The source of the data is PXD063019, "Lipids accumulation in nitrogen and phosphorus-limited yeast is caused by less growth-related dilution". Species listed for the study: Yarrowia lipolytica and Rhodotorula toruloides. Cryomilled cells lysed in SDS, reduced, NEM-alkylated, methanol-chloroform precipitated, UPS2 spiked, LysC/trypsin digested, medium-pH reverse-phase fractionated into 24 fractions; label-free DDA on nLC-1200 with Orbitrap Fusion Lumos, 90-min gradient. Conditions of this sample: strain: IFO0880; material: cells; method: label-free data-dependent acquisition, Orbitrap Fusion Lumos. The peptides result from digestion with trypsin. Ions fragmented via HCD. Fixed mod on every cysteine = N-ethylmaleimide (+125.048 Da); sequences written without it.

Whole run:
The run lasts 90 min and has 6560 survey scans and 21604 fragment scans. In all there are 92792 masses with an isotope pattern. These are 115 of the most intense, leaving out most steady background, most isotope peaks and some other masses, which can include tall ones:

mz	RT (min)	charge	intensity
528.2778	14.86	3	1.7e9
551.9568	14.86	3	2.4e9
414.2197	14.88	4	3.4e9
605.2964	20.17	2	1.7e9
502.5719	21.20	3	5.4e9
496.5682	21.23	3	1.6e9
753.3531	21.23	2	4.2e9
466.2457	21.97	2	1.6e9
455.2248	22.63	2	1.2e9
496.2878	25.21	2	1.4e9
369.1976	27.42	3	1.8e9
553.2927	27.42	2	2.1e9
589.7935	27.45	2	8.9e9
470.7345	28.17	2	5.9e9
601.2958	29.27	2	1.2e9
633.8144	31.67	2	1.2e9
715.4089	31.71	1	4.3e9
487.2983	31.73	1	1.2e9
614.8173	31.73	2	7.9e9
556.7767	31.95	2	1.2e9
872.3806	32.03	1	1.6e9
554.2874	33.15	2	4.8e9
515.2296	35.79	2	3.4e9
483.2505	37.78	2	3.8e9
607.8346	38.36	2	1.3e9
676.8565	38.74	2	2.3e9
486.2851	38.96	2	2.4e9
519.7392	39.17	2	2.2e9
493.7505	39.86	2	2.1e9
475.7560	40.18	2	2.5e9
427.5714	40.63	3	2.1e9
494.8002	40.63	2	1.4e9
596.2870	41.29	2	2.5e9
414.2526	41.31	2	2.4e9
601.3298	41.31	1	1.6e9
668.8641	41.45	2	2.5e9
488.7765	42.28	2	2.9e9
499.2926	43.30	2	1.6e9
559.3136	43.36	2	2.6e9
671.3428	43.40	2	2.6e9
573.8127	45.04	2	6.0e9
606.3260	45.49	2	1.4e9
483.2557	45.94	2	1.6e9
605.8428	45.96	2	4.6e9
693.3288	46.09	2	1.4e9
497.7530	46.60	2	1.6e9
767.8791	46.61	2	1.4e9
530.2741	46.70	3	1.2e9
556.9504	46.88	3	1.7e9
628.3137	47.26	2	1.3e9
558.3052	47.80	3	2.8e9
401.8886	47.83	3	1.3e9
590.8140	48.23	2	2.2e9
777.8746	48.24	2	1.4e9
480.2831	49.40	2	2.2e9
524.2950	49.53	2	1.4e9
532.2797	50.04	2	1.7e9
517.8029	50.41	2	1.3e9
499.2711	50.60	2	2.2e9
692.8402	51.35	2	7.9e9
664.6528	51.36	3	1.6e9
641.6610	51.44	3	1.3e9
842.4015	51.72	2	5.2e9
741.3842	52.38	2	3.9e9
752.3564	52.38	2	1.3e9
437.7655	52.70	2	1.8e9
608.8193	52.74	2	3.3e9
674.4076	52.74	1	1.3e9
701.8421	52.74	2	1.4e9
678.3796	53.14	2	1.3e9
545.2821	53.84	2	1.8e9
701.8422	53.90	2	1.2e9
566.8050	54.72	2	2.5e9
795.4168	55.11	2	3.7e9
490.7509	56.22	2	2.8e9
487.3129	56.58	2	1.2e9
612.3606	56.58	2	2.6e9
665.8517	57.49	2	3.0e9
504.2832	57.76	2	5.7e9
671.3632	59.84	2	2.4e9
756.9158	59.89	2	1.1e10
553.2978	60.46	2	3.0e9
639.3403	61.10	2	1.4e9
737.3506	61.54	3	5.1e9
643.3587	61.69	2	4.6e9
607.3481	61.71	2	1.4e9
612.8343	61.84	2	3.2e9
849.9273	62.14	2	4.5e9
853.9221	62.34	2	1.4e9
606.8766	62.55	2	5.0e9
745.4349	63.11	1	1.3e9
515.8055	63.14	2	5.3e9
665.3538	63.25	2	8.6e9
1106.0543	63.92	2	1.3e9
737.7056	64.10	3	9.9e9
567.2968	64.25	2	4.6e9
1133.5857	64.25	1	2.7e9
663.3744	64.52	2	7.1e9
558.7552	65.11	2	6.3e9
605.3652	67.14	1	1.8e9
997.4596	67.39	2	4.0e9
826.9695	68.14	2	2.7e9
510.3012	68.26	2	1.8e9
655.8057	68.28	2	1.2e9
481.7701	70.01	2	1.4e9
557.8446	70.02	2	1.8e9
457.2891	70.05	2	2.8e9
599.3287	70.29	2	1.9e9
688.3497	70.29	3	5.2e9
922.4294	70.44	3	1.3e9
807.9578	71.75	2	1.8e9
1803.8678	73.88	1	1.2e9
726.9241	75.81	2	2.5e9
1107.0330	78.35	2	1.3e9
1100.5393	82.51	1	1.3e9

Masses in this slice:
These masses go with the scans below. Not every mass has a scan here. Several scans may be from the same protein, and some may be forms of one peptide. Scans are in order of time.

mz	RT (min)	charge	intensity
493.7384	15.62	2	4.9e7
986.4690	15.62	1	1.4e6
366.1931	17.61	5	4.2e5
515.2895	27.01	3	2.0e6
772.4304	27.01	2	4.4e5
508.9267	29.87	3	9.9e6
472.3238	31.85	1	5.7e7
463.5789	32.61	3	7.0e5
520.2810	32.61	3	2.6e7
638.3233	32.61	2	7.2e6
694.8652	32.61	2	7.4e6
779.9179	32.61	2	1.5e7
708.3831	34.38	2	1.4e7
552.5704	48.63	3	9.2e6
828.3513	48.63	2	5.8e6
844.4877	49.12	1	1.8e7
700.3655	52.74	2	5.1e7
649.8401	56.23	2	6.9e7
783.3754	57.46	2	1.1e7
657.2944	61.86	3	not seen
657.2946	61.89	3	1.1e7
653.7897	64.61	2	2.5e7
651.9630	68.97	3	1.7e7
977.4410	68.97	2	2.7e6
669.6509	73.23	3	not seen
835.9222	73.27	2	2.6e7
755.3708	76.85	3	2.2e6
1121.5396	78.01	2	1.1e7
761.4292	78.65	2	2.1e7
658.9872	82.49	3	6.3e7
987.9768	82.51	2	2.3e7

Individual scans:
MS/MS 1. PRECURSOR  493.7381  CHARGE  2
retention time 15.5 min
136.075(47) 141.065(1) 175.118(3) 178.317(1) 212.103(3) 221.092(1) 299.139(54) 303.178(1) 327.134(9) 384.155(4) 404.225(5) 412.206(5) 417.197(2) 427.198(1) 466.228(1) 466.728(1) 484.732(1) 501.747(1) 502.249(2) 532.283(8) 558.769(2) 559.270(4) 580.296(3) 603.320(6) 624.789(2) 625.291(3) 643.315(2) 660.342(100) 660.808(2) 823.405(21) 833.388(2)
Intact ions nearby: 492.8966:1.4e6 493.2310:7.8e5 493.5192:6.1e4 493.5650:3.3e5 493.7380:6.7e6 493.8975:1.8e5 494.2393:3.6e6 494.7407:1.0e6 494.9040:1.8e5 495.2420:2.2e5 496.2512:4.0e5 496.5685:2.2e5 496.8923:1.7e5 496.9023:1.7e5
Proposed peptides:
#1 YYGAQTQR - confident, 99%
Source protein: fumarate hydratase (FGENESH: predicted gene_5.217, A0A0K3CHZ0)
Marked peaks:
136.075 imm. Y
175.118 y1
221.092 internal YG
299.139 a2
303.178 y2
327.134 b2
384.155 b3
404.225 y3
412.206 y7(2+)
484.732 parent-H2O(2+)
532.283 y4
603.320 y5
643.315 y6-NH3
660.342 y6
823.405 y7

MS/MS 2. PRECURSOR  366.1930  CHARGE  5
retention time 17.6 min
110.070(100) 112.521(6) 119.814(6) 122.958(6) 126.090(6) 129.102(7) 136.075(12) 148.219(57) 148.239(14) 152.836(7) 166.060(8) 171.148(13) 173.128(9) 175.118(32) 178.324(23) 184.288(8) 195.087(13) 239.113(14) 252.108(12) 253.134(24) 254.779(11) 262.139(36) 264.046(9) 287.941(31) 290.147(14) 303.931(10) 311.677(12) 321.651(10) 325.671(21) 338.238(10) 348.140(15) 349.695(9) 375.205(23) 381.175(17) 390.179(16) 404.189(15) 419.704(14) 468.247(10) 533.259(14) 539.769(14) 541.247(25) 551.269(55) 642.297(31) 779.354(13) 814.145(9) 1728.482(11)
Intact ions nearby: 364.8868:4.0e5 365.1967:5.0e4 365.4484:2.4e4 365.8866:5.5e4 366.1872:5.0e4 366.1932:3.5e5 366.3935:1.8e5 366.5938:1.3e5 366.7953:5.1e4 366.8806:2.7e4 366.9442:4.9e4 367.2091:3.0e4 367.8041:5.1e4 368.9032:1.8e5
Proposed peptides:
#1 ERQHVVVSLHTHNDR - confident, 99%
Source protein: 2-isopropylmalate synthase (FGENESH: predicted gene_7.356, A0A0K3CHY4)
Marked peaks:
110.070 imm. H
175.118 y1
239.113 internal HT
252.108 internal HN
290.147 y2
321.651 y5(2+)
325.671 b5(2+)
375.205 b6(2+)
381.175 y6-H2O(2+)
390.179 y6(2+)
404.189 y3
468.247 b8(2+)
533.259 b4-H2O
539.769 y9(2+)
541.247 y4
551.269 b4
642.297 y5
779.354 y6

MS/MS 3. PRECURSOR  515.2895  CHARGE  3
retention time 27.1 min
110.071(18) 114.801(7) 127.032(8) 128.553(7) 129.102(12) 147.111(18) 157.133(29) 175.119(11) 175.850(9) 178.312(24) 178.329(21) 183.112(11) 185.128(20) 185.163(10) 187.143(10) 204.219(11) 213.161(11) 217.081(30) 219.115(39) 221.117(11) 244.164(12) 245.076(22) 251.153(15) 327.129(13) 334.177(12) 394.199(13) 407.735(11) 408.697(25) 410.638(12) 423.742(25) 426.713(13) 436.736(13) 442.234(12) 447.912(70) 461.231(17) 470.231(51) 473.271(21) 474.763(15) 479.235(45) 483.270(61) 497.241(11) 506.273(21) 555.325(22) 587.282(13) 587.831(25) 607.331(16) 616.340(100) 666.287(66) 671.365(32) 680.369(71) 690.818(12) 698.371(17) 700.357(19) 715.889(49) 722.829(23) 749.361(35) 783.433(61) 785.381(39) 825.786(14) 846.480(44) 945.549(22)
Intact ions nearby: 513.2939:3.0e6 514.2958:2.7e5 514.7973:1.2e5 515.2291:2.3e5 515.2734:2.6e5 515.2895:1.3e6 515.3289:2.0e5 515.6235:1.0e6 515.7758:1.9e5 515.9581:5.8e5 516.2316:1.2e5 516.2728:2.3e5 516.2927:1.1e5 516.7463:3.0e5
Proposed peptides:
#1 LAQGGTAVGTGLNTRK - probable, 90%
Source protein: fumarate hydratase (FGENESH: predicted gene_5.217, A0A0K3CHZ0)
Marked peaks:
129.102 y1-H2O
147.111 y1
157.133 a2
185.128 b2
423.742 y8(2+)
473.271 y9(2+)
587.831 y12(2+)
607.331 y13-H2O(2+)
616.340 y13(2+)
671.365 y14-H2O(2+)
680.369 y14(2+)
698.371 b8
715.889 y15(2+)
846.480 y8
945.549 y9

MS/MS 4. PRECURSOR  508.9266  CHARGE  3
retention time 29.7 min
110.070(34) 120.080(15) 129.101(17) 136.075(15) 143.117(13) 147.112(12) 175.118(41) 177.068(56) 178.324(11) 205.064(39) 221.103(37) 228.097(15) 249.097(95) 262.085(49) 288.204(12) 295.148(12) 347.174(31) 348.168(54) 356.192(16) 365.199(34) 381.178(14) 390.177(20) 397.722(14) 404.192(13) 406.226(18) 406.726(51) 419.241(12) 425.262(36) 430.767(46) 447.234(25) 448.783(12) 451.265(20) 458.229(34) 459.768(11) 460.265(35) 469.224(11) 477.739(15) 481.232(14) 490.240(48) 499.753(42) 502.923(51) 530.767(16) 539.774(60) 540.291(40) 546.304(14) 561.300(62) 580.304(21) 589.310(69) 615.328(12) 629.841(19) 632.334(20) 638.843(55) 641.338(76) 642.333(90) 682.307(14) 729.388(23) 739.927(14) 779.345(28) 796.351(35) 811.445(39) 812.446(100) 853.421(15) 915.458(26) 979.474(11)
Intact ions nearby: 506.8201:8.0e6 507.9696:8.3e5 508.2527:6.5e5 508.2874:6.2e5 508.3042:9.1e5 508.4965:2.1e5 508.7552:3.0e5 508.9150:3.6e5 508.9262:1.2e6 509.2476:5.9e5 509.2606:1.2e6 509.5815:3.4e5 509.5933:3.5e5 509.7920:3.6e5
Relative to scan 2, this peptide measures about 302.17 Da lighter. Recurring here: scan 2's y1, y3, y6, y6(2+) and y9(2+). Shifted by that mass: scan 2's b4 to 249.097 (b2 here).
Proposed peptides:
#1 (-17.03)-QHVVVSLHTHNDR - confident, 99%
Source protein: 2-isopropylmalate synthase (FGENESH: predicted gene_7.356, A0A0K3CHY4)
Marked peaks:
110.070 imm. H
175.118 y1
221.103 a2
249.097 b2
348.168 b3
365.199 b7-NH3(2+)
381.178 y6-H2O(2+)
390.177 y6(2+)
404.192 y3
419.241 a4
447.234 b4
481.232 y8-H2O(2+)
490.240 y8(2+)
502.923 parent-H2O(3+)
530.767 y9-H2O(2+)
539.774 y9(2+)
546.304 b5
561.300 b10(2+)
580.304 y10-H2O(2+)
589.310 y10(2+)
615.328 b6-H2O
629.841 y11-H2O(2+)
638.843 y11(2+)
729.388 b7-NH3
779.345 y6
979.474 y8

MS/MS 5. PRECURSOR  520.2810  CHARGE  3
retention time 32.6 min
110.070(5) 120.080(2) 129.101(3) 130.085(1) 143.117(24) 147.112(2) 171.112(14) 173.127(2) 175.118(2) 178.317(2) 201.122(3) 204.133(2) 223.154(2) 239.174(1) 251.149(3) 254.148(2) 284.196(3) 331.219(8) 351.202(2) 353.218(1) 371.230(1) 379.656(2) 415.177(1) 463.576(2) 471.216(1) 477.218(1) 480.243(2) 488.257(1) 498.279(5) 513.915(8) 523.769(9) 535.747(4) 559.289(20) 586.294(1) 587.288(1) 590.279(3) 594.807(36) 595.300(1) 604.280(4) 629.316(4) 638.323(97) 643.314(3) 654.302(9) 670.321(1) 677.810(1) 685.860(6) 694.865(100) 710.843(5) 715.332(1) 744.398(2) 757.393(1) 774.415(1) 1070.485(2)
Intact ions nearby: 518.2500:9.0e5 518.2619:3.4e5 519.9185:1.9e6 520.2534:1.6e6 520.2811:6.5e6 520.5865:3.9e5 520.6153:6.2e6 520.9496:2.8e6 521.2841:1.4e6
Proposed peptides:
#1 AVLSAASNAAVASDRR - confident, 99%
Source protein: 2-isopropylmalate synthase (FGENESH: predicted gene_7.356, A0A0K3CHY4)
Marked peaks:
143.117 a2
171.112 b2
173.127 internal LS-CO
175.118 y1
201.122 internal LS
284.196 b3
331.219 y2
353.218 b4-H2O
371.230 b4
463.576 y14(3+)
523.769 y10(2+)
559.289 y11(2+)
587.288 y5-NH3
594.807 y12(2+)
629.316 y13-H2O(2+)
638.323 y13(2+)
685.860 y14-H2O(2+)
694.865 y14(2+)
744.398 y15(2+)
757.393 y7-NH3
774.415 y7

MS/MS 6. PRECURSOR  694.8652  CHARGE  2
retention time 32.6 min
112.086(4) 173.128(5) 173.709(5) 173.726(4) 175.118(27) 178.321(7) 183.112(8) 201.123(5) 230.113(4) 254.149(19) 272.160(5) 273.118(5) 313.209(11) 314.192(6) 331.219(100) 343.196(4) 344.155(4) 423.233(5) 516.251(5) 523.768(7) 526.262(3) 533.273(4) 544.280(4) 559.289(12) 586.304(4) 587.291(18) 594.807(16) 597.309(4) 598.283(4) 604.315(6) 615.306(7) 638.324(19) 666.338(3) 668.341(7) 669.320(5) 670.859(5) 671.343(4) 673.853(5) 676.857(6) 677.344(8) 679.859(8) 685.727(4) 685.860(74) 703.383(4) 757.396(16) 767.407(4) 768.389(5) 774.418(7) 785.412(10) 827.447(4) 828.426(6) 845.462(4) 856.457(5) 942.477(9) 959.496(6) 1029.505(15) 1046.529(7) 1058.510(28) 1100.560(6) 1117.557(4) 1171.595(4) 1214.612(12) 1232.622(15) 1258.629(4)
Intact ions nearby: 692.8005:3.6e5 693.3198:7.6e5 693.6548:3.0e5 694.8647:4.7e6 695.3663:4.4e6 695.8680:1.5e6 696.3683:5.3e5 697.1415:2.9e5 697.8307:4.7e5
Against scan 5, the neutral mass is about 170.11 Da lighter. The two peak together, so the shorter may have broken off the longer in the ion source. Recurring here: scan 5's y1, y2, y7, y10(2+), y11(2+), y12(2+) and y13(2+). Moved by the same mass: that scan's b4 to 201.123 (b2 here).
Proposed peptides:
#1 LSAASNAAVASDRR - confident, 99%
Source protein: 2-isopropylmalate synthase (FGENESH: predicted gene_7.356, A0A0K3CHY4)
Marked peaks:
112.086 imm. R-NH3
173.128 a2
175.118 y1
183.112 b2-H2O
201.123 b2
230.113 internal SAA
254.149 b3-H2O
272.160 b3
273.118 internal ASN
313.209 y2-H2O
314.192 y2-NH3
331.219 y2
343.196 b4
344.155 internal AASN
423.233 y8(2+)
516.251 y4-NH3
523.768 y10(2+)
526.262 b6-H2O
533.273 y4
559.289 y11(2+)
586.304 y5-H2O
587.291 y5-NH3
594.807 y12(2+)
598.283 b7-NH3
604.315 y5
615.306 b7
638.324 y13(2+)
668.341 b8-H2O
669.320 b8-NH3
685.860 parent-H2O(2+)
703.383 y6
757.396 y7-NH3
767.407 b9-H2O
768.389 b9-NH3
774.418 y7
785.412 b9
827.447 y8-H2O
828.426 y8-NH3
845.462 y8
856.457 b10
942.477 y9-NH3
959.496 y9
1029.505 y10-NH3
1046.529 y10
1058.510 b12
1117.557 y11
1214.612 b13

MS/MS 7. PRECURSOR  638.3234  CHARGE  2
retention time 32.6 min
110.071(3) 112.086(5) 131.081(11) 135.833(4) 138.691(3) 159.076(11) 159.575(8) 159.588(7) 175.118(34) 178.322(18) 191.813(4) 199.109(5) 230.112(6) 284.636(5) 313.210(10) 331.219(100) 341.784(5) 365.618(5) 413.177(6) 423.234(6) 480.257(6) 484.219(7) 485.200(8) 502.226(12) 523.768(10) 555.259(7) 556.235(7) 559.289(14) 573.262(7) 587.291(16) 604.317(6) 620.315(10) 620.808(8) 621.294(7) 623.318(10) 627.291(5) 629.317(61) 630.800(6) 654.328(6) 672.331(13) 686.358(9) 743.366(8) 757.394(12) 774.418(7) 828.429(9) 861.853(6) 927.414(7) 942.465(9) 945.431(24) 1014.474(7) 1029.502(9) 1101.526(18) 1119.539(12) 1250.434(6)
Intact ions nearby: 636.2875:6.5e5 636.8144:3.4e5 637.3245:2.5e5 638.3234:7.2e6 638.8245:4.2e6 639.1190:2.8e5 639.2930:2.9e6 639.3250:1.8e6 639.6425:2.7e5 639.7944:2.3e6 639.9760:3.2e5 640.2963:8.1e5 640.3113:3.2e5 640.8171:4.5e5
Compared with scan 6, this peptide measures about 113.08 Da lighter. The two peak together, so the shorter may have broken off the longer in the ion source. Shared peaks include that scan's y1, y2, y5, y7, y8(2+), y10(2+) and y11(2+). Shifted by that mass: that scan's b3 to 159.076 (b2 here), b4 to 230.112 (b3 here), b7 to 502.226 (b6 here), b9 to 672.331 (b8 here), b10 to 743.366 (b9 here).
Proposed peptides:
#1 SAASNAAVASDRR - confident, 99%
Source protein: 2-isopropylmalate synthase (FGENESH: predicted gene_7.356, A0A0K3CHY4)
Marked peaks:
112.086 imm. R-NH3
131.081 a2
159.076 b2
175.118 y1
230.112 b3
313.210 y2-H2O
331.219 y2
413.177 b5-H2O
423.234 y8(2+)
480.257 y9(2+)
484.219 b6-H2O
485.200 b6-NH3
502.226 b6
523.768 y10(2+)
555.259 b7-H2O
556.235 b7-NH3
559.289 y11(2+)
573.262 b7
587.291 y5-NH3
604.317 y5
629.317 parent-H2O(2+)
654.328 b8-H2O
672.331 b8
686.358 y6-NH3
743.366 b9
757.394 y7-NH3
774.418 y7
828.429 y8-NH3
927.414 b11-H2O
942.465 y9-NH3
945.431 b11
1029.502 y10-NH3
1101.526 b12

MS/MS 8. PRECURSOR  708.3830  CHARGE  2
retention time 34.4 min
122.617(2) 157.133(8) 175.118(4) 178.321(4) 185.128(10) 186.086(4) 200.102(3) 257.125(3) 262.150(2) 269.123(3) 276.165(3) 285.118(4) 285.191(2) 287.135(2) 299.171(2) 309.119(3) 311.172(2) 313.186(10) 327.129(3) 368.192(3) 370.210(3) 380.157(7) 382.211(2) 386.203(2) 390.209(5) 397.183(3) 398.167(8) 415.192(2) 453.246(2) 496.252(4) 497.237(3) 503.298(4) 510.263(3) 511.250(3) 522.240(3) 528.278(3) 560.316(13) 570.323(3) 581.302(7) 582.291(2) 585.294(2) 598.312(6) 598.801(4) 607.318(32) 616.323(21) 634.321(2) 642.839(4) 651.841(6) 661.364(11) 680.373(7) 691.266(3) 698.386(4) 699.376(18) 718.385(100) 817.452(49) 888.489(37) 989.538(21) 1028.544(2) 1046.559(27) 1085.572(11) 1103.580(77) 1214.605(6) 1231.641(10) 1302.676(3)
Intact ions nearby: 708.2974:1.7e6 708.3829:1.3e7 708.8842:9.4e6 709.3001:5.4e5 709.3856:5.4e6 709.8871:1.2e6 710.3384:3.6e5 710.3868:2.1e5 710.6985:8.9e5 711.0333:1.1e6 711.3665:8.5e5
Compared with scan 3, the neutral mass is about 128.10 Da lighter. Shared peaks include scan 3's b2 and b8. Moved by the same mass, divided by the ion's charge: scan 3's y8 to 718.385 (y7 here), y9 to 817.452 (y8 here), y14(2+) to 616.323 (y13(2+) here), y15(2+) to 651.841 (y14(2+) here).
Proposed peptides:
#1 LAQGGTAVGTGLNTR - confident, 99%
Source protein: fumarate hydratase (FGENESH: predicted gene_5.217, A0A0K3CHZ0)
Marked peaks:
157.133 a2
175.118 y1
185.128 b2
186.086 internal QG
200.102 internal AQ
257.125 internal AQG
276.165 y2
285.191 a3
287.135 internal GGTA
313.186 b3
370.210 b4
386.203 internal TGLN
390.209 y3
503.298 y4
510.263 b6-H2O
511.250 b6-NH3
528.278 b6
560.316 y5
581.302 b7-H2O
582.291 b7-NH3
607.318 y13-H2O(2+)
616.323 y13(2+)
642.839 y14-H2O(2+)
651.841 y14(2+)
661.364 y6
680.373 b8-H2O
698.386 b8
699.376 parent-H2O(2+)
718.385 y7
817.452 y8
888.489 y9
989.538 y10
1028.544 y11-H2O
1046.559 y11
1085.572 y12-H2O
1103.580 y12
1214.605 y13-NH3
1231.641 y13
1302.676 y14

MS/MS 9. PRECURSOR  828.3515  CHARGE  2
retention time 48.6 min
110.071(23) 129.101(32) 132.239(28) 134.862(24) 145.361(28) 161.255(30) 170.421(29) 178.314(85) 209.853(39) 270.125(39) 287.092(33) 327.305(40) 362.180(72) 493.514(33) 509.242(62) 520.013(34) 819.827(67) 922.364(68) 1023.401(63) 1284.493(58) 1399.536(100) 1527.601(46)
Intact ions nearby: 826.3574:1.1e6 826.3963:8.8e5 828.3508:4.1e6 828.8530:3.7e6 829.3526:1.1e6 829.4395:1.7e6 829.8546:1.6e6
Proposed peptides:
#1 KQDNFTACGEMMR - probable, 90%
Source protein: BY PROTMAP: gi|472587283|gb|EMS24782.1| prefoldin subunit 5 [Rhodosporidium toruloides NP11] gi|647401210|emb|CDR47292.1| RHTO0S14e01728g1_1 [Rhodosporidium toruloides] (FGENESH: predicted gene_2.571, A0A0K3CEB7)
Marked peaks:
819.827 parent-NH3(2+)
922.364 y7
1023.401 y8
1284.493 y10
1399.536 y11
1527.601 y12

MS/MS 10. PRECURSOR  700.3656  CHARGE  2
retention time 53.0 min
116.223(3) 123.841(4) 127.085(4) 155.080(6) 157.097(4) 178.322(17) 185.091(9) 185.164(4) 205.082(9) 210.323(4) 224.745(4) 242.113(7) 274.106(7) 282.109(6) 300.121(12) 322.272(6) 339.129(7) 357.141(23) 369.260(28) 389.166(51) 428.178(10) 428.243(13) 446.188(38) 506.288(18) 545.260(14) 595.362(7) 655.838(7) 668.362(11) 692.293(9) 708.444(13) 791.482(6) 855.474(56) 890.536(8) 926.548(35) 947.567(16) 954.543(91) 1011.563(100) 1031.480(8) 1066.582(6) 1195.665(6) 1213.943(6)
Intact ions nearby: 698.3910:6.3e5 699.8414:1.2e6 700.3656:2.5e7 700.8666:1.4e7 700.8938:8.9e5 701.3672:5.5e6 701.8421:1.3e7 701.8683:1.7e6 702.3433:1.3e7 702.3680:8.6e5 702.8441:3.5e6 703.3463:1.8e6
Proposed peptides:
#1 LVRPELM(+15.99)VGPSDA - confident, 99%
Source protein: fumarate hydratase (FGENESH: predicted gene_5.217, A0A0K3CHZ0)
Marked peaks:
127.085 internal GP-CO
155.080 internal GP
157.097 internal VG
185.091 internal PS
185.164 a2
205.082 y2
242.113 internal GPS
274.106 y3-H2O
282.109 internal PSD-H2O
300.121 internal PSD
357.141 internal GPSD
369.260 b3
389.166 y4
428.178 y5-H2O
428.243 b7(2+)
446.188 y5
506.288 b9(2+)
545.260 y6
595.362 b5
655.838 b12(2+)
692.293 y7
708.444 b6
791.482 b7-CH4SO
855.474 b7
926.548 a8
947.567 b9-CH4SO
954.543 b8
1011.563 b9
1031.480 y10
1195.665 b11

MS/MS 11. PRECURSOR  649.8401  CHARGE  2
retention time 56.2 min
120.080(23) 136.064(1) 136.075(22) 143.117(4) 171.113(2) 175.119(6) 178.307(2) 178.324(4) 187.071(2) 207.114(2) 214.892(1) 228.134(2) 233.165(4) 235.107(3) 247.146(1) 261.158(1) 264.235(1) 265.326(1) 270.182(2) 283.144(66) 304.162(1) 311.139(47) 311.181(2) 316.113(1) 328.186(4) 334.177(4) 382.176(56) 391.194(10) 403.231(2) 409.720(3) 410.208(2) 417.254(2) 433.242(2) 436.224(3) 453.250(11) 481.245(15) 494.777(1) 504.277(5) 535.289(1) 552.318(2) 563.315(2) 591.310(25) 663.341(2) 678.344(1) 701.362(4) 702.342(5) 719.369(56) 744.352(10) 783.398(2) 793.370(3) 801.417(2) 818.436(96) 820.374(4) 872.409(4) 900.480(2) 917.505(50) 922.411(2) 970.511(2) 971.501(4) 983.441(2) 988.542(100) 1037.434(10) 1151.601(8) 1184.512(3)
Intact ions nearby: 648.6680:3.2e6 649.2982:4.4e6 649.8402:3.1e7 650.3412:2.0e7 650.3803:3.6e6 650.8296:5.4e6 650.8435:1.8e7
Proposed peptides:
#1 FYAVVQSISER - confident, 99%
Source protein: 2-isopropylmalate synthase (FGENESH: predicted gene_7.356, A0A0K3CHY4)
Marked peaks:
120.080 imm. F
136.075 imm. Y
143.117 internal AV-CO
171.113 internal AV
175.119 y1
207.114 internal YA-CO
228.134 internal VQ
235.107 internal YA
270.182 internal AVV
283.144 a2
304.162 y2
311.139 b2
334.177 internal YAV
382.176 b3
391.194 y3
409.720 y7(2+)
433.242 internal YAVV
453.250 a4
481.245 b4
494.777 y9(2+)
504.277 y4
591.310 y5
701.362 y6-H2O
702.342 y6-NH3
719.369 y6
801.417 y7-NH3
818.436 y7
900.480 y8-NH3
917.505 y8
988.542 y9
1151.601 y10

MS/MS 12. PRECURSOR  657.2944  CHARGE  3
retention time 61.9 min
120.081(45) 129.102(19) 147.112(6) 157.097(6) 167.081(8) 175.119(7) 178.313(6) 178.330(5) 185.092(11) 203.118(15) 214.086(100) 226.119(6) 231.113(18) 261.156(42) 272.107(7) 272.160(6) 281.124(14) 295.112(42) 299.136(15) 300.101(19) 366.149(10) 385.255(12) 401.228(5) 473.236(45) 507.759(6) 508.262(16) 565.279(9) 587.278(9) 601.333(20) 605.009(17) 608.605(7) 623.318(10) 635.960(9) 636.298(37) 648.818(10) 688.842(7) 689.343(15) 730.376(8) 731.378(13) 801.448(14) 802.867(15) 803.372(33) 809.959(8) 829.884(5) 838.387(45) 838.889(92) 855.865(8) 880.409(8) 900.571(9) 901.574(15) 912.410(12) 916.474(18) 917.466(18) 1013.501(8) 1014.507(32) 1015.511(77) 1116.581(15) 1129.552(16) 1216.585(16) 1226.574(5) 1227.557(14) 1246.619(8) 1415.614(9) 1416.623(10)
Proposed peptides:
#1 FM(+15.99)ACMESLDSIKPDNK - confident, 99%
Source protein: BY PROTMAP: gi|472587283|gb|EMS24782.1| prefoldin subunit 5 [Rhodosporidium toruloides NP11] gi|647401210|emb|CDR47292.1| RHTO0S14e01728g1_1 [Rhodosporidium toruloides] (FGENESH: predicted gene_2.571, A0A0K3CEB7)
Marked peaks:
120.081 imm. F
129.102 y1-H2O
147.112 y1
231.113 b2-CH4SO
261.156 y2
295.112 b2
366.149 b3
401.228 y7(2+)
473.236 y4
601.333 y5
623.318 y11(2+)
635.960 parent-CH4SO(3+)
688.842 y12(2+)
801.448 y7
802.867 y13(2+)
838.387 y14(2+)
916.474 y8
1116.581 y10

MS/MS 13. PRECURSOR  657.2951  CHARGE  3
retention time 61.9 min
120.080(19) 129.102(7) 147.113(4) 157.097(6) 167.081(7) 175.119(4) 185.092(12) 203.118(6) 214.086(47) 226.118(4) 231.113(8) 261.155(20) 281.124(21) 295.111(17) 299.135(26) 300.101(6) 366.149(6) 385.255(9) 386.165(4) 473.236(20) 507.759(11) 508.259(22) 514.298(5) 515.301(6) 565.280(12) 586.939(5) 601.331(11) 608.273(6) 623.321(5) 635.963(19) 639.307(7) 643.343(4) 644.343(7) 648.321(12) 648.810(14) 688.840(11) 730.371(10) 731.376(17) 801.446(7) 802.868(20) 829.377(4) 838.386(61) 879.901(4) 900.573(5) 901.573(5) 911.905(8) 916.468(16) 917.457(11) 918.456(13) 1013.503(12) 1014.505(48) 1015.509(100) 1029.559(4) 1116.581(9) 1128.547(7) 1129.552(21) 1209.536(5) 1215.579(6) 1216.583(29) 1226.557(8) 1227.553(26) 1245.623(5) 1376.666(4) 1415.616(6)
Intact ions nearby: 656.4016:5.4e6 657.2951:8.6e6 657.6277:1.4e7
The same precursor as scan 12 and at about the same time. Recurring here: that scan's y5, y7, y8, y10, y11(2+), y12(2+), y13(2+) and y14(2+).
Proposed peptides:
#1 FM(+15.99)ACMESLDSIKPDNK - confident, 99%
Source protein: BY PROTMAP: gi|472587283|gb|EMS24782.1| prefoldin subunit 5 [Rhodosporidium toruloides NP11] gi|647401210|emb|CDR47292.1| RHTO0S14e01728g1_1 [Rhodosporidium toruloides] (FGENESH: predicted gene_2.571, A0A0K3CEB7)
Marked peaks:
120.080 imm. F
129.102 y1-H2O
147.113 y1
231.113 b2-CH4SO
261.155 y2
295.111 b2
366.149 b3
473.236 y4
601.331 y5
608.273 y15(3+)
623.321 y11(2+)
635.963 parent-CH4SO(3+)
688.840 y12(2+)
801.446 y7
802.868 y13(2+)
829.377 y14-H2O(2+)
838.386 y14(2+)
879.901 y15-CH4SO(2+)
911.905 y15(2+)
916.468 y8
1029.559 y9
1116.581 y10
1245.623 y11
1376.666 y12

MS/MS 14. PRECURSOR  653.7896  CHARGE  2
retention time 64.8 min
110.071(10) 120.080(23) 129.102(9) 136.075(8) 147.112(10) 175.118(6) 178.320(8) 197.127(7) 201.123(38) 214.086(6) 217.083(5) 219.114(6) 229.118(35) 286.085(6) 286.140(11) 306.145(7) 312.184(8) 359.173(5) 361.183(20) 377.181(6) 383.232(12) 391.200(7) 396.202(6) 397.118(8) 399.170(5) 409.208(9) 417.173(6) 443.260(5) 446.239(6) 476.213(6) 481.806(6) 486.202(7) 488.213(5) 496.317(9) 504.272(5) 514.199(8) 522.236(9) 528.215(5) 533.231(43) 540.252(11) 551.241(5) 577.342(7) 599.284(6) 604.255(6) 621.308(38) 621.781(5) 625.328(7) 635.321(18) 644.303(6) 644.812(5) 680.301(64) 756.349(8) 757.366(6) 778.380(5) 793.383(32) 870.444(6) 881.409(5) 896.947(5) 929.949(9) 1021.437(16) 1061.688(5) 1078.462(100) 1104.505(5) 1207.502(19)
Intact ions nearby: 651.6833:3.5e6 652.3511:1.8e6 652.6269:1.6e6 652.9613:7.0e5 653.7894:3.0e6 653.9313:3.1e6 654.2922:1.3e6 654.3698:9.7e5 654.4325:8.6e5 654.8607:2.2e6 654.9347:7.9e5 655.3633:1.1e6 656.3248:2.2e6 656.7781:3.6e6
Proposed peptides:
#1 VEGCLFGN(+0.98)GER - confident, 99%
Source protein: 2-isopropylmalate synthase (FGENESH: predicted gene_7.356, A0A0K3CHY4)
Marked peaks:
120.080 imm. F
175.118 y1
201.123 a2
229.118 b2
286.085 internal GC
286.140 b3
361.183 y3
399.170 internal GCL
476.213 y4
486.202 a4
514.199 b4
528.215 internal EGCL
533.231 y5
604.255 y10(2+)
680.301 y6
793.383 y7
1021.437 y8
1078.462 y9
1207.502 y10

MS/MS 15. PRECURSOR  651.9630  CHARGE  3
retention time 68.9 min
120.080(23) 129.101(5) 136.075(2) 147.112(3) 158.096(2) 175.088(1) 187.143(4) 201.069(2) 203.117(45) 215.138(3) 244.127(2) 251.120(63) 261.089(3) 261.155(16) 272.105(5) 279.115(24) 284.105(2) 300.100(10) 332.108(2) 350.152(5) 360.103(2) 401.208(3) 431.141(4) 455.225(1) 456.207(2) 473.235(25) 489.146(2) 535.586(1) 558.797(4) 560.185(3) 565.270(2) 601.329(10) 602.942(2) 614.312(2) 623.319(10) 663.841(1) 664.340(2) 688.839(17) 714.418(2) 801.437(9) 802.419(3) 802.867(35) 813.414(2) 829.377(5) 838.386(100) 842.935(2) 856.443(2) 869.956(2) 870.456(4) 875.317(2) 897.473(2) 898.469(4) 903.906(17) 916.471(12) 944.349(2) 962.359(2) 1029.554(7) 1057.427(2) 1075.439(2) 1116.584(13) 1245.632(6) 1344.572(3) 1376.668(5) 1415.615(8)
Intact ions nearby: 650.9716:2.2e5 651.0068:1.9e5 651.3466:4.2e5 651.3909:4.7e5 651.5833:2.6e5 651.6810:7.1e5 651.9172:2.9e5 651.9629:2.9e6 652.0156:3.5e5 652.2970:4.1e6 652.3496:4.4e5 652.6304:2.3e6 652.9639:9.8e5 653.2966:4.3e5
Compared with scan 12, the neutral mass is about 15.99 Da lighter. Shared peaks include that scan's y5, y7, y8, y10, y11(2+), y12(2+), y13(2+) and y14(2+). Shifted by that mass: scan 12's b2 to 279.115, b3 to 350.152.
Proposed peptides:
#1 FMACMESLDSIKPDNK - confident, 99%
Source protein: BY PROTMAP: gi|472587283|gb|EMS24782.1| prefoldin subunit 5 [Rhodosporidium toruloides NP11] gi|647401210|emb|CDR47292.1| RHTO0S14e01728g1_1 [Rhodosporidium toruloides] (FGENESH: predicted gene_2.571, A0A0K3CEB7)
Marked peaks:
120.080 imm. F
129.101 y1-H2O
147.112 y1
244.127 y2-NH3
251.120 a2
261.089 internal ME
261.155 y2
272.105 internal AC-CO
279.115 b2
300.100 internal AC
332.108 internal CM-CO
350.152 b3
360.103 internal CM
431.141 internal MAC
455.225 y4-H2O
456.207 y4-NH3
473.235 y4
489.146 internal CME
558.797 y10(2+)
560.185 internal ACME
601.329 y5
602.942 y15(3+)
614.312 y11-H2O(2+)
623.319 y11(2+)
688.839 y12(2+)
714.418 y6
801.437 y7
802.867 y13(2+)
829.377 y14-H2O(2+)
838.386 y14(2+)
898.469 y8-H2O
903.906 y15(2+)
916.471 y8
1029.554 y9
1116.584 y10
1245.632 y11
1376.668 y12

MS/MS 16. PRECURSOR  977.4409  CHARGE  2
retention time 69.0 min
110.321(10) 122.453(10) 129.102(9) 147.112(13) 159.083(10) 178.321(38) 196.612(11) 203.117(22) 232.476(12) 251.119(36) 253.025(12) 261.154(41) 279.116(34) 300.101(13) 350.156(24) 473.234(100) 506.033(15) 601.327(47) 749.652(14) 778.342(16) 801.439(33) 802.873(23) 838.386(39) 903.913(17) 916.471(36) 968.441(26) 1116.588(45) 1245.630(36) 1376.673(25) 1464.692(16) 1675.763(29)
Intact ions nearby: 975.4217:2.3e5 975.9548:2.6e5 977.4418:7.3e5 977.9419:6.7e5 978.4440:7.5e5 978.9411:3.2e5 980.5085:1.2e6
The same neutral mass as scan 15, in a different charge state and at about the same time. The peaks in common include scan 15's y7, y8, y10, y11, y12, y13(2+), y14(2+) and y15(2+).
Proposed peptides:
#1 FMACMESLDSIKPDNK - confident, 99%
Source protein: BY PROTMAP: gi|472587283|gb|EMS24782.1| prefoldin subunit 5 [Rhodosporidium toruloides NP11] gi|647401210|emb|CDR47292.1| RHTO0S14e01728g1_1 [Rhodosporidium toruloides] (FGENESH: predicted gene_2.571, A0A0K3CEB7)
Marked peaks:
129.102 y1-H2O
147.112 y1
251.119 a2
261.154 y2
279.116 b2
300.101 internal AC
350.156 b3
473.234 y4
601.327 y5
801.439 y7
802.873 y13(2+)
838.386 y14(2+)
903.913 y15(2+)
916.471 y8
968.441 parent-H2O(2+)
1116.588 y10
1245.630 y11
1376.673 y12
1675.763 y14

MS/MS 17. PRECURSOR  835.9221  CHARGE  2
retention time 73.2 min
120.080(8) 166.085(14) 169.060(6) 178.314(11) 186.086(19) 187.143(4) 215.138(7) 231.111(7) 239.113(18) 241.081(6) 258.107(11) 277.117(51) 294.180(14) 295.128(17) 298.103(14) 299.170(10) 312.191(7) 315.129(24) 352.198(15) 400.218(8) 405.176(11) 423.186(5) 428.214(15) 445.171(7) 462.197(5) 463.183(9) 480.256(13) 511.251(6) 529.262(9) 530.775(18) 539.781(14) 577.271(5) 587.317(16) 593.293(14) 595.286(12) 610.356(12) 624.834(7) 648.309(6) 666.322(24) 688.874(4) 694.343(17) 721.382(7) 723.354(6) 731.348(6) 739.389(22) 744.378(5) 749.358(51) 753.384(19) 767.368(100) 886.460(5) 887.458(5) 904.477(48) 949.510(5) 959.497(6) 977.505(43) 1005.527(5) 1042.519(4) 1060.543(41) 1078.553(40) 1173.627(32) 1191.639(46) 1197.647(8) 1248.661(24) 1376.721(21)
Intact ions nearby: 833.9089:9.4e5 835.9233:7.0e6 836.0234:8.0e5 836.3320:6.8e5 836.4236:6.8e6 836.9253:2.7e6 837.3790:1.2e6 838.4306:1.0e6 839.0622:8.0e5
Proposed peptides:
#1 THLQDATPLTLGQEF - confident, 99%
Source protein: fumarate hydratase (FGENESH: predicted gene_5.217, A0A0K3CHZ0)
Marked peaks:
120.080 imm. F
166.085 y1
186.086 internal GQ
187.143 internal LT-CO
215.138 internal LT
239.113 b2
258.107 internal QE
277.117 y2-H2O
294.180 internal TPL-H2O
295.128 y2
299.170 internal LGQ
312.191 internal TPL
315.129 internal QDA
352.198 b3
400.218 internal TLGQ
405.176 y3-H2O
423.186 y3
428.214 internal LQDA
462.197 y4-H2O
463.183 y4-NH3
480.256 b4
530.775 b10-H2O(2+)
539.781 b10(2+)
577.271 b5-H2O
587.317 b11-H2O(2+)
593.293 y5
595.286 b5
610.356 internal PLTLGQ
624.834 b12(2+)
648.309 b6-H2O
666.322 b6
694.343 y6
744.378 b14-H2O(2+)
749.358 b7-H2O
753.384 b14(2+)
767.368 b7
886.460 y8-H2O
887.458 y8-NH3
904.477 y8
949.510 a9
959.497 b9-H2O
977.505 b9
1005.527 y9
1060.543 b10-H2O
1078.553 b10
1173.627 b11-H2O
1191.639 b11
1248.661 b12
1376.721 b13

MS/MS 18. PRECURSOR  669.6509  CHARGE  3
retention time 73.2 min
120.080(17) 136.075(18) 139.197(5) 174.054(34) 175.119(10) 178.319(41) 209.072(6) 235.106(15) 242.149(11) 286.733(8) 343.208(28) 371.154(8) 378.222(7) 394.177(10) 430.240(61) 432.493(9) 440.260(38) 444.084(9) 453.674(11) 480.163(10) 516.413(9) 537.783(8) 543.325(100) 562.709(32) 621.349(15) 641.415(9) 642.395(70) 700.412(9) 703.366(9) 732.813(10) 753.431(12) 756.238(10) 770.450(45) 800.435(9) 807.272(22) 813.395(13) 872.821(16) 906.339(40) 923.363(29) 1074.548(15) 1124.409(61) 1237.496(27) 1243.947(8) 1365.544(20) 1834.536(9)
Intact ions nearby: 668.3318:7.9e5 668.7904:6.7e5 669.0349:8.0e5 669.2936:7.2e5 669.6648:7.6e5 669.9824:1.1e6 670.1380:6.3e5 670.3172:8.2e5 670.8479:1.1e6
Proposed peptides:
#1 NHCPDDVW(+31.99)LQVLSPAR - probable, 90%
Source protein: 2-isopropylmalate synthase (FGENESH: predicted gene_7.356, A0A0K3CHY4)
Marked peaks:
175.119 y1
242.149 internal LQ
343.208 y3
430.240 y4
453.674 b7(2+)
480.163 b3
543.325 y5
562.709 b8(2+)
642.395 y6
732.813 b11(2+)
753.431 y7-NH3
770.450 y7
807.272 b6
906.339 b7
1124.409 b8
1237.496 b9
1365.544 b10

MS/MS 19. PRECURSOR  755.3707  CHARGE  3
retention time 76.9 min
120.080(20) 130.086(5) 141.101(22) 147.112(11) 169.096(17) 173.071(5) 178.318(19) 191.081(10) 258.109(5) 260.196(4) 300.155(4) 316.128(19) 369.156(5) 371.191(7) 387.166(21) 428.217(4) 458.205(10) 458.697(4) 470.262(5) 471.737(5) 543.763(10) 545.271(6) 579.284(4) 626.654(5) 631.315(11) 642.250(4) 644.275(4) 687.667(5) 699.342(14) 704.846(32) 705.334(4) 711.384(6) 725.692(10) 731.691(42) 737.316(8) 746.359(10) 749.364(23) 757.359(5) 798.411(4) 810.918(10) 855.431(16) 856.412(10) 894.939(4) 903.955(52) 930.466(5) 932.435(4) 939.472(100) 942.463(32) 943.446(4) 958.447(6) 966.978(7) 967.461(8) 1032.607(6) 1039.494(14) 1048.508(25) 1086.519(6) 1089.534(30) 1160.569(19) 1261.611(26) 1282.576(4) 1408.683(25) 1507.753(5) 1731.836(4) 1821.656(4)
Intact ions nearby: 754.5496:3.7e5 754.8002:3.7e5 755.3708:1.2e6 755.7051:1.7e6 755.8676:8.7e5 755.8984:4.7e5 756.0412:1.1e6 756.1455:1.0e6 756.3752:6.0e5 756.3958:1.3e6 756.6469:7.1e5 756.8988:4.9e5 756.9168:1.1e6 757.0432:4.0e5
Proposed peptides:
#1 APW(+31.99)AGELVFTAFSGSHQDAIK - probable, 90%
Source protein: 2-isopropylmalate synthase (FGENESH: predicted gene_7.356, A0A0K3CHY4)
Marked peaks:
120.080 imm. F
130.086 y1-NH3
141.101 a2
147.112 y1
169.096 b2
258.109 internal AGE
260.196 y2
300.155 internal GEL
316.128 internal PW(+31.99)
369.156 b3-H2O
371.191 internal AGEL
387.166 b3
428.217 y8(2+)
458.205 b4
471.737 y9(2+)
545.271 y10(2+)
626.654 y18(3+)
631.315 y12(2+)
644.275 b6
699.342 y19(3+)
704.846 y13(2+)
711.384 y6
731.691 y20(3+)
749.364 parent-H2O(3+)
757.359 b7
798.411 y7
810.918 y15(2+)
855.431 y8
856.412 b8
894.939 y17-H2O(2+)
903.955 y17(2+)
930.466 y18-H2O(2+)
939.472 y18(2+)
942.463 y9
958.447 b18-H2O(2+)
1039.494 y19-H2O(2+)
1048.508 y19(2+)
1086.519 b10-H2O
1089.534 y10
1160.569 y11
1261.611 y12
1408.683 y13
1507.753 y14

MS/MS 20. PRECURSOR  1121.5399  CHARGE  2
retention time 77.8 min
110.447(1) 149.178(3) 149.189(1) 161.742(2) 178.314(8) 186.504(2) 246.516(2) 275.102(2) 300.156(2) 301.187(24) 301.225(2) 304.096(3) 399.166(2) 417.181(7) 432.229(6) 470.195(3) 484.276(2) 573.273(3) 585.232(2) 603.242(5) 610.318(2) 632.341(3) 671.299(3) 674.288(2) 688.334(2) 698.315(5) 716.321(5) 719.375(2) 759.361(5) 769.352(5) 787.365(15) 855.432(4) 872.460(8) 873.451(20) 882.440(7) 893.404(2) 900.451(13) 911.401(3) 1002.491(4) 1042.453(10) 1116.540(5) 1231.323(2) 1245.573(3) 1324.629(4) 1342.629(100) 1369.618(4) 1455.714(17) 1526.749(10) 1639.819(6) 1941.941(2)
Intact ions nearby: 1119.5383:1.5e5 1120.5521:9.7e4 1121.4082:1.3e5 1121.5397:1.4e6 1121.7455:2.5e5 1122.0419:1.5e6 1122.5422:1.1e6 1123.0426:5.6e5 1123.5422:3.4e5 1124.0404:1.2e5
Proposed peptides:
#1 CGLGELALP(+15.99)ENEPGSSIMPGK as its M+2 isotope - likely, 65%
Source protein: fumarate hydratase (FGENESH: predicted gene_5.217, A0A0K3CHZ0), if the peptide is right
Marked peaks:
300.156 internal LGE
301.187 y3
399.166 b3
432.229 y4
573.273 internal PGSSIM
585.232 b5
632.341 y6
671.299 y13-NH3(2+)
698.315 b6
719.375 y7
759.361 y8-NH3
769.352 b7
855.432 y9-H2O
873.451 y9
882.440 b8
1002.491 y10
1116.540 y11
1245.573 y12

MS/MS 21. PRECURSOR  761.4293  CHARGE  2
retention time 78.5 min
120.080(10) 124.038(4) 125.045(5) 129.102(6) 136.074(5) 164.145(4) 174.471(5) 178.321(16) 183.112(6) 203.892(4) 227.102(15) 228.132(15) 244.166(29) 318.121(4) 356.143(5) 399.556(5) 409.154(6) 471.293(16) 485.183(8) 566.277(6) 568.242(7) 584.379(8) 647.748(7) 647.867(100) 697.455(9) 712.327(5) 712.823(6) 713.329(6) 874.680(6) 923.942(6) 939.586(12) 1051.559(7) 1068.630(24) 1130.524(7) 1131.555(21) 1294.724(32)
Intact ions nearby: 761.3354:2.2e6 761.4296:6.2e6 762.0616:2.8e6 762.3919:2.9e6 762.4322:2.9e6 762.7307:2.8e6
Proposed peptides:
#1 LNPEEEILLGAVPK - confident, 99%
Source protein: RHTO0S05e01992g1_1 (RHTO0S_05e01992g, A0A061B019)
Marked peaks:
129.102 y1-H2O
227.102 internal PE
228.132 b2
244.166 y2
356.143 internal PEE
471.293 y5
584.379 y6
647.867 y12(2+)
697.455 y7
939.586 y9
1051.559 b9
1068.630 y10
1294.724 y12

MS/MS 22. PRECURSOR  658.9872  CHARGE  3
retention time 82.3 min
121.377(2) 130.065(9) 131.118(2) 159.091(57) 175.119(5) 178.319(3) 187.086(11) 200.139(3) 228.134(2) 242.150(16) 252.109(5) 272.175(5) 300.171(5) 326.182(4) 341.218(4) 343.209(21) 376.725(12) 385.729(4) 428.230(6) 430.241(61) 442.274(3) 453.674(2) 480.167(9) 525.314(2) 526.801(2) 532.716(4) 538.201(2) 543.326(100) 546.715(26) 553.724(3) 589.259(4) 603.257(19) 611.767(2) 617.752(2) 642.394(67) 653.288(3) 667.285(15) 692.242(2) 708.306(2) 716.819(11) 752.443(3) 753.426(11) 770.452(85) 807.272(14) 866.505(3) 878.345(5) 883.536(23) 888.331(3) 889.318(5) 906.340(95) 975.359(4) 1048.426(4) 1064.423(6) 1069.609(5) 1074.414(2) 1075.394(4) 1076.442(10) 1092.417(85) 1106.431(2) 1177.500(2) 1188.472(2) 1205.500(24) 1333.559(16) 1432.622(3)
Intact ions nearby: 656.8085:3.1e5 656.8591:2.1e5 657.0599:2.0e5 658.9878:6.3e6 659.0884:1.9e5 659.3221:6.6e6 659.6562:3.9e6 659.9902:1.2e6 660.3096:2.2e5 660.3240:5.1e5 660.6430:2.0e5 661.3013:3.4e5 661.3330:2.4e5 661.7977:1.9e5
Compared with scan 18, the neutral mass is about 31.99 Da lighter. Shared peaks include scan 18's b7, b7(2+), y1, y3, y4, y5, y6 and y7. Moved by the same mass, divided by the ion's charge: scan 18's b8 to 1092.417, b8(2+) to 546.715, b9 to 1205.500, b10 to 1333.559, b11(2+) to 716.819.
Proposed peptides:
#1 NHCPDDVWLQVLSPAR - confident, 99%
Source protein: 2-isopropylmalate synthase (FGENESH: predicted gene_7.356, A0A0K3CHY4)
Marked peaks:
159.091 imm. W
175.119 y1
200.139 internal QV-CO
228.134 internal QV
242.150 internal LQ
252.109 b2
272.175 internal WL-CO
300.171 internal WL
326.182 y3-NH3
341.218 internal LQV
343.209 y3
376.725 y7-H2O(2+)
385.729 y7(2+)
428.230 internal WLQ
430.241 y4
442.274 y8(2+)
453.674 b7(2+)
480.167 b3
525.314 y5-H2O
526.801 y9-NH3(2+)
538.201 b8-NH3(2+)
543.326 y5
546.715 b8(2+)
603.257 b9(2+)
642.394 y6
667.285 b10(2+)
692.242 b5
708.306 b11-NH3(2+)
716.819 b11(2+)
752.443 y7-H2O
753.426 y7-NH3
770.452 y7
807.272 b6
866.505 y8-NH3
878.345 a7
883.536 y8
888.331 b7-H2O
889.318 b7-NH3
906.340 b7
1064.423 a8
1069.609 y9
1074.414 b8-H2O
1075.394 b8-NH3
1092.417 b8
1188.472 b9-NH3
1205.500 b9
1333.559 b10
1432.622 b11

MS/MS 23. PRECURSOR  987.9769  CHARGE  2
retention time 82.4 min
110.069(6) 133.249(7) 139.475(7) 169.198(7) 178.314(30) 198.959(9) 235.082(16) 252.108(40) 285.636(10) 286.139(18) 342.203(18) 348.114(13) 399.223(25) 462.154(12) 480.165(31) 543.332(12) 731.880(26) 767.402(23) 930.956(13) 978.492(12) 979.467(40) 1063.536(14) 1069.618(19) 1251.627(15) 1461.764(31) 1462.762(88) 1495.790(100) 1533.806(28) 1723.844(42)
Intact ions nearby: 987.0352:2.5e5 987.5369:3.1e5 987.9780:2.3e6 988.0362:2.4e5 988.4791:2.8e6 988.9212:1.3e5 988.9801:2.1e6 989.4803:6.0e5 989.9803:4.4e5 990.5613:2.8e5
Same neutral mass as scan 22, in a different charge state and at about the same time. The peaks in common include scan 22's b2, b3 and y9.
Proposed peptides:
#1 NHCPDDVWLQVLSPAR - probable, 90%
Source protein: 2-isopropylmalate synthase (FGENESH: predicted gene_7.356, A0A0K3CHY4)
Marked peaks:
110.069 imm. H
235.082 b2-NH3
252.108 b2
462.154 b3-H2O
480.165 b3
930.956 y15(2+)
979.467 parent-NH3(2+)
1069.618 y9
1495.790 y13
1723.844 y14

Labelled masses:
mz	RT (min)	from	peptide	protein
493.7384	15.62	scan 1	YYGAQTQR	fumarate hydratase (A0A0K3CHZ0)
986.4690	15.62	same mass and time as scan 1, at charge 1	YYGAQTQR	fumarate hydratase (A0A0K3CHZ0)
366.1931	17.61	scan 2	ERQHVVVSLHTHNDR	2-isopropylmalate synthase (A0A0K3CHY4)
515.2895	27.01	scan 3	LAQGGTAVGTGLNTRK	fumarate hydratase (A0A0K3CHZ0)
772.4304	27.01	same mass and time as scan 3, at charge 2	LAQGGTAVGTGLNTRK	fumarate hydratase (A0A0K3CHZ0)
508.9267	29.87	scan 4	(-17.03)-QHVVVSLHTHNDR	2-isopropylmalate synthase (A0A0K3CHY4)
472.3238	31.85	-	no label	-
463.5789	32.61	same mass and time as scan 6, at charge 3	LSAASNAAVASDRR	2-isopropylmalate synthase (A0A0K3CHY4)
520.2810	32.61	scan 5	AVLSAASNAAVASDRR	2-isopropylmalate synthase (A0A0K3CHY4)
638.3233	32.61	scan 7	SAASNAAVASDRR	2-isopropylmalate synthase (A0A0K3CHY4)
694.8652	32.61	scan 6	LSAASNAAVASDRR	2-isopropylmalate synthase (A0A0K3CHY4)
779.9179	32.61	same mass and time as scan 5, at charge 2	AVLSAASNAAVASDRR	2-isopropylmalate synthase (A0A0K3CHY4)
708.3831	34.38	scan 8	LAQGGTAVGTGLNTR	fumarate hydratase (A0A0K3CHZ0)
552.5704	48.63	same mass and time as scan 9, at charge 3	KQDNFTACGEMMR	BY PROTMAP: gi|472587283|gb|EMS24782.1| prefoldin subunit 5 [Rhodosporidium toruloides NP11] gi|647401210|emb|CDR47292.1| RHTO0S14e01728g1_1 [Rhodosporidium toruloides] (A0A0K3CEB7)
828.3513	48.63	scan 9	KQDNFTACGEMMR	BY PROTMAP: gi|472587283|gb|EMS24782.1| prefoldin subunit 5 [Rhodosporidium toruloides NP11] gi|647401210|emb|CDR47292.1| RHTO0S14e01728g1_1 [Rhodosporidium toruloides] (A0A0K3CEB7)
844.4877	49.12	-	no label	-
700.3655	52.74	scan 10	LVRPELM(+15.99)VGPSDA	fumarate hydratase (A0A0K3CHZ0)
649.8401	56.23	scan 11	FYAVVQSISER	2-isopropylmalate synthase (A0A0K3CHY4)
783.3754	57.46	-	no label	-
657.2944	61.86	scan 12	FM(+15.99)ACMESLDSIKPDNK	BY PROTMAP: gi|472587283|gb|EMS24782.1| prefoldin subunit 5 [Rhodosporidium toruloides NP11] gi|647401210|emb|CDR47292.1| RHTO0S14e01728g1_1 [Rhodosporidium toruloides] (A0A0K3CEB7)
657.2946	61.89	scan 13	FM(+15.99)ACMESLDSIKPDNK	BY PROTMAP: gi|472587283|gb|EMS24782.1| prefoldin subunit 5 [Rhodosporidium toruloides NP11] gi|647401210|emb|CDR47292.1| RHTO0S14e01728g1_1 [Rhodosporidium toruloides] (A0A0K3CEB7)
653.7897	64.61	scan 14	VEGCLFGN(+0.98)GER	2-isopropylmalate synthase (A0A0K3CHY4)
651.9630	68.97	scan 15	FMACMESLDSIKPDNK	BY PROTMAP: gi|472587283|gb|EMS24782.1| prefoldin subunit 5 [Rhodosporidium toruloides NP11] gi|647401210|emb|CDR47292.1| RHTO0S14e01728g1_1 [Rhodosporidium toruloides] (A0A0K3CEB7)
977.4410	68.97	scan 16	FMACMESLDSIKPDNK	BY PROTMAP: gi|472587283|gb|EMS24782.1| prefoldin subunit 5 [Rhodosporidium toruloides NP11] gi|647401210|emb|CDR47292.1| RHTO0S14e01728g1_1 [Rhodosporidium toruloides] (A0A0K3CEB7)
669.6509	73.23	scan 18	NHCPDDVW(+31.99)LQVLSPAR	2-isopropylmalate synthase (A0A0K3CHY4)
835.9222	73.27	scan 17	THLQDATPLTLGQEF	fumarate hydratase (A0A0K3CHZ0)
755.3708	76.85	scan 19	APW(+31.99)AGELVFTAFSGSHQDAIK	2-isopropylmalate synthase (A0A0K3CHY4)
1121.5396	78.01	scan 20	CGLGELALP(+15.99)ENEPGSSIMPGK as its M+2 isotope (uncertain)	fumarate hydratase (A0A0K3CHZ0), if the peptide is right
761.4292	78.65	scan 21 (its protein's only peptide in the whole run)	LNPEEEILLGAVPK	RHTO0S05e01992g1_1 (A0A061B019) (rests on one peptide)
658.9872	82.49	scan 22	NHCPDDVWLQVLSPAR	2-isopropylmalate synthase (A0A0K3CHY4)
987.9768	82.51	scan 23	NHCPDDVWLQVLSPAR	2-isopropylmalate synthase (A0A0K3CHY4)

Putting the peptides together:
- Scans 1, 3, 8, 10 and 17: 5 peptides of fumarate hydratase (FGENESH: predicted gene_5.217, A0A0K3CHZ0). These scans cover residues 31-38, 199-213, 237-252 and 465-477 of its 477 residues. Scan 20 may belong here too.
- Scans 2, 4, 5, 6, 7, 11, 14, 18, 19, 22 and 23: 9 peptides of 2-isopropylmalate synthase (FGENESH: predicted gene_7.356, A0A0K3CHY4). These scans cover residues 118-133, 270-284, 302-312, 358-378, 443-453 and 586-601 of its 614 residues.
- Scans 9, 12, 13, 15 and 16: 2 peptides of BY PROTMAP: gi|472587283|gb|EMS24782.1| prefoldin subunit 5 [Rhodosporidium toruloides NP11] gi|647401210|emb|CDR47292.1| RHTO0S14e01728g1_1 [Rhodosporidium toruloides] (FGENESH: predicted gene_2.571, A0A0K3CEB7). These scans cover residues 46-61 and 127-139 of its 157 residues.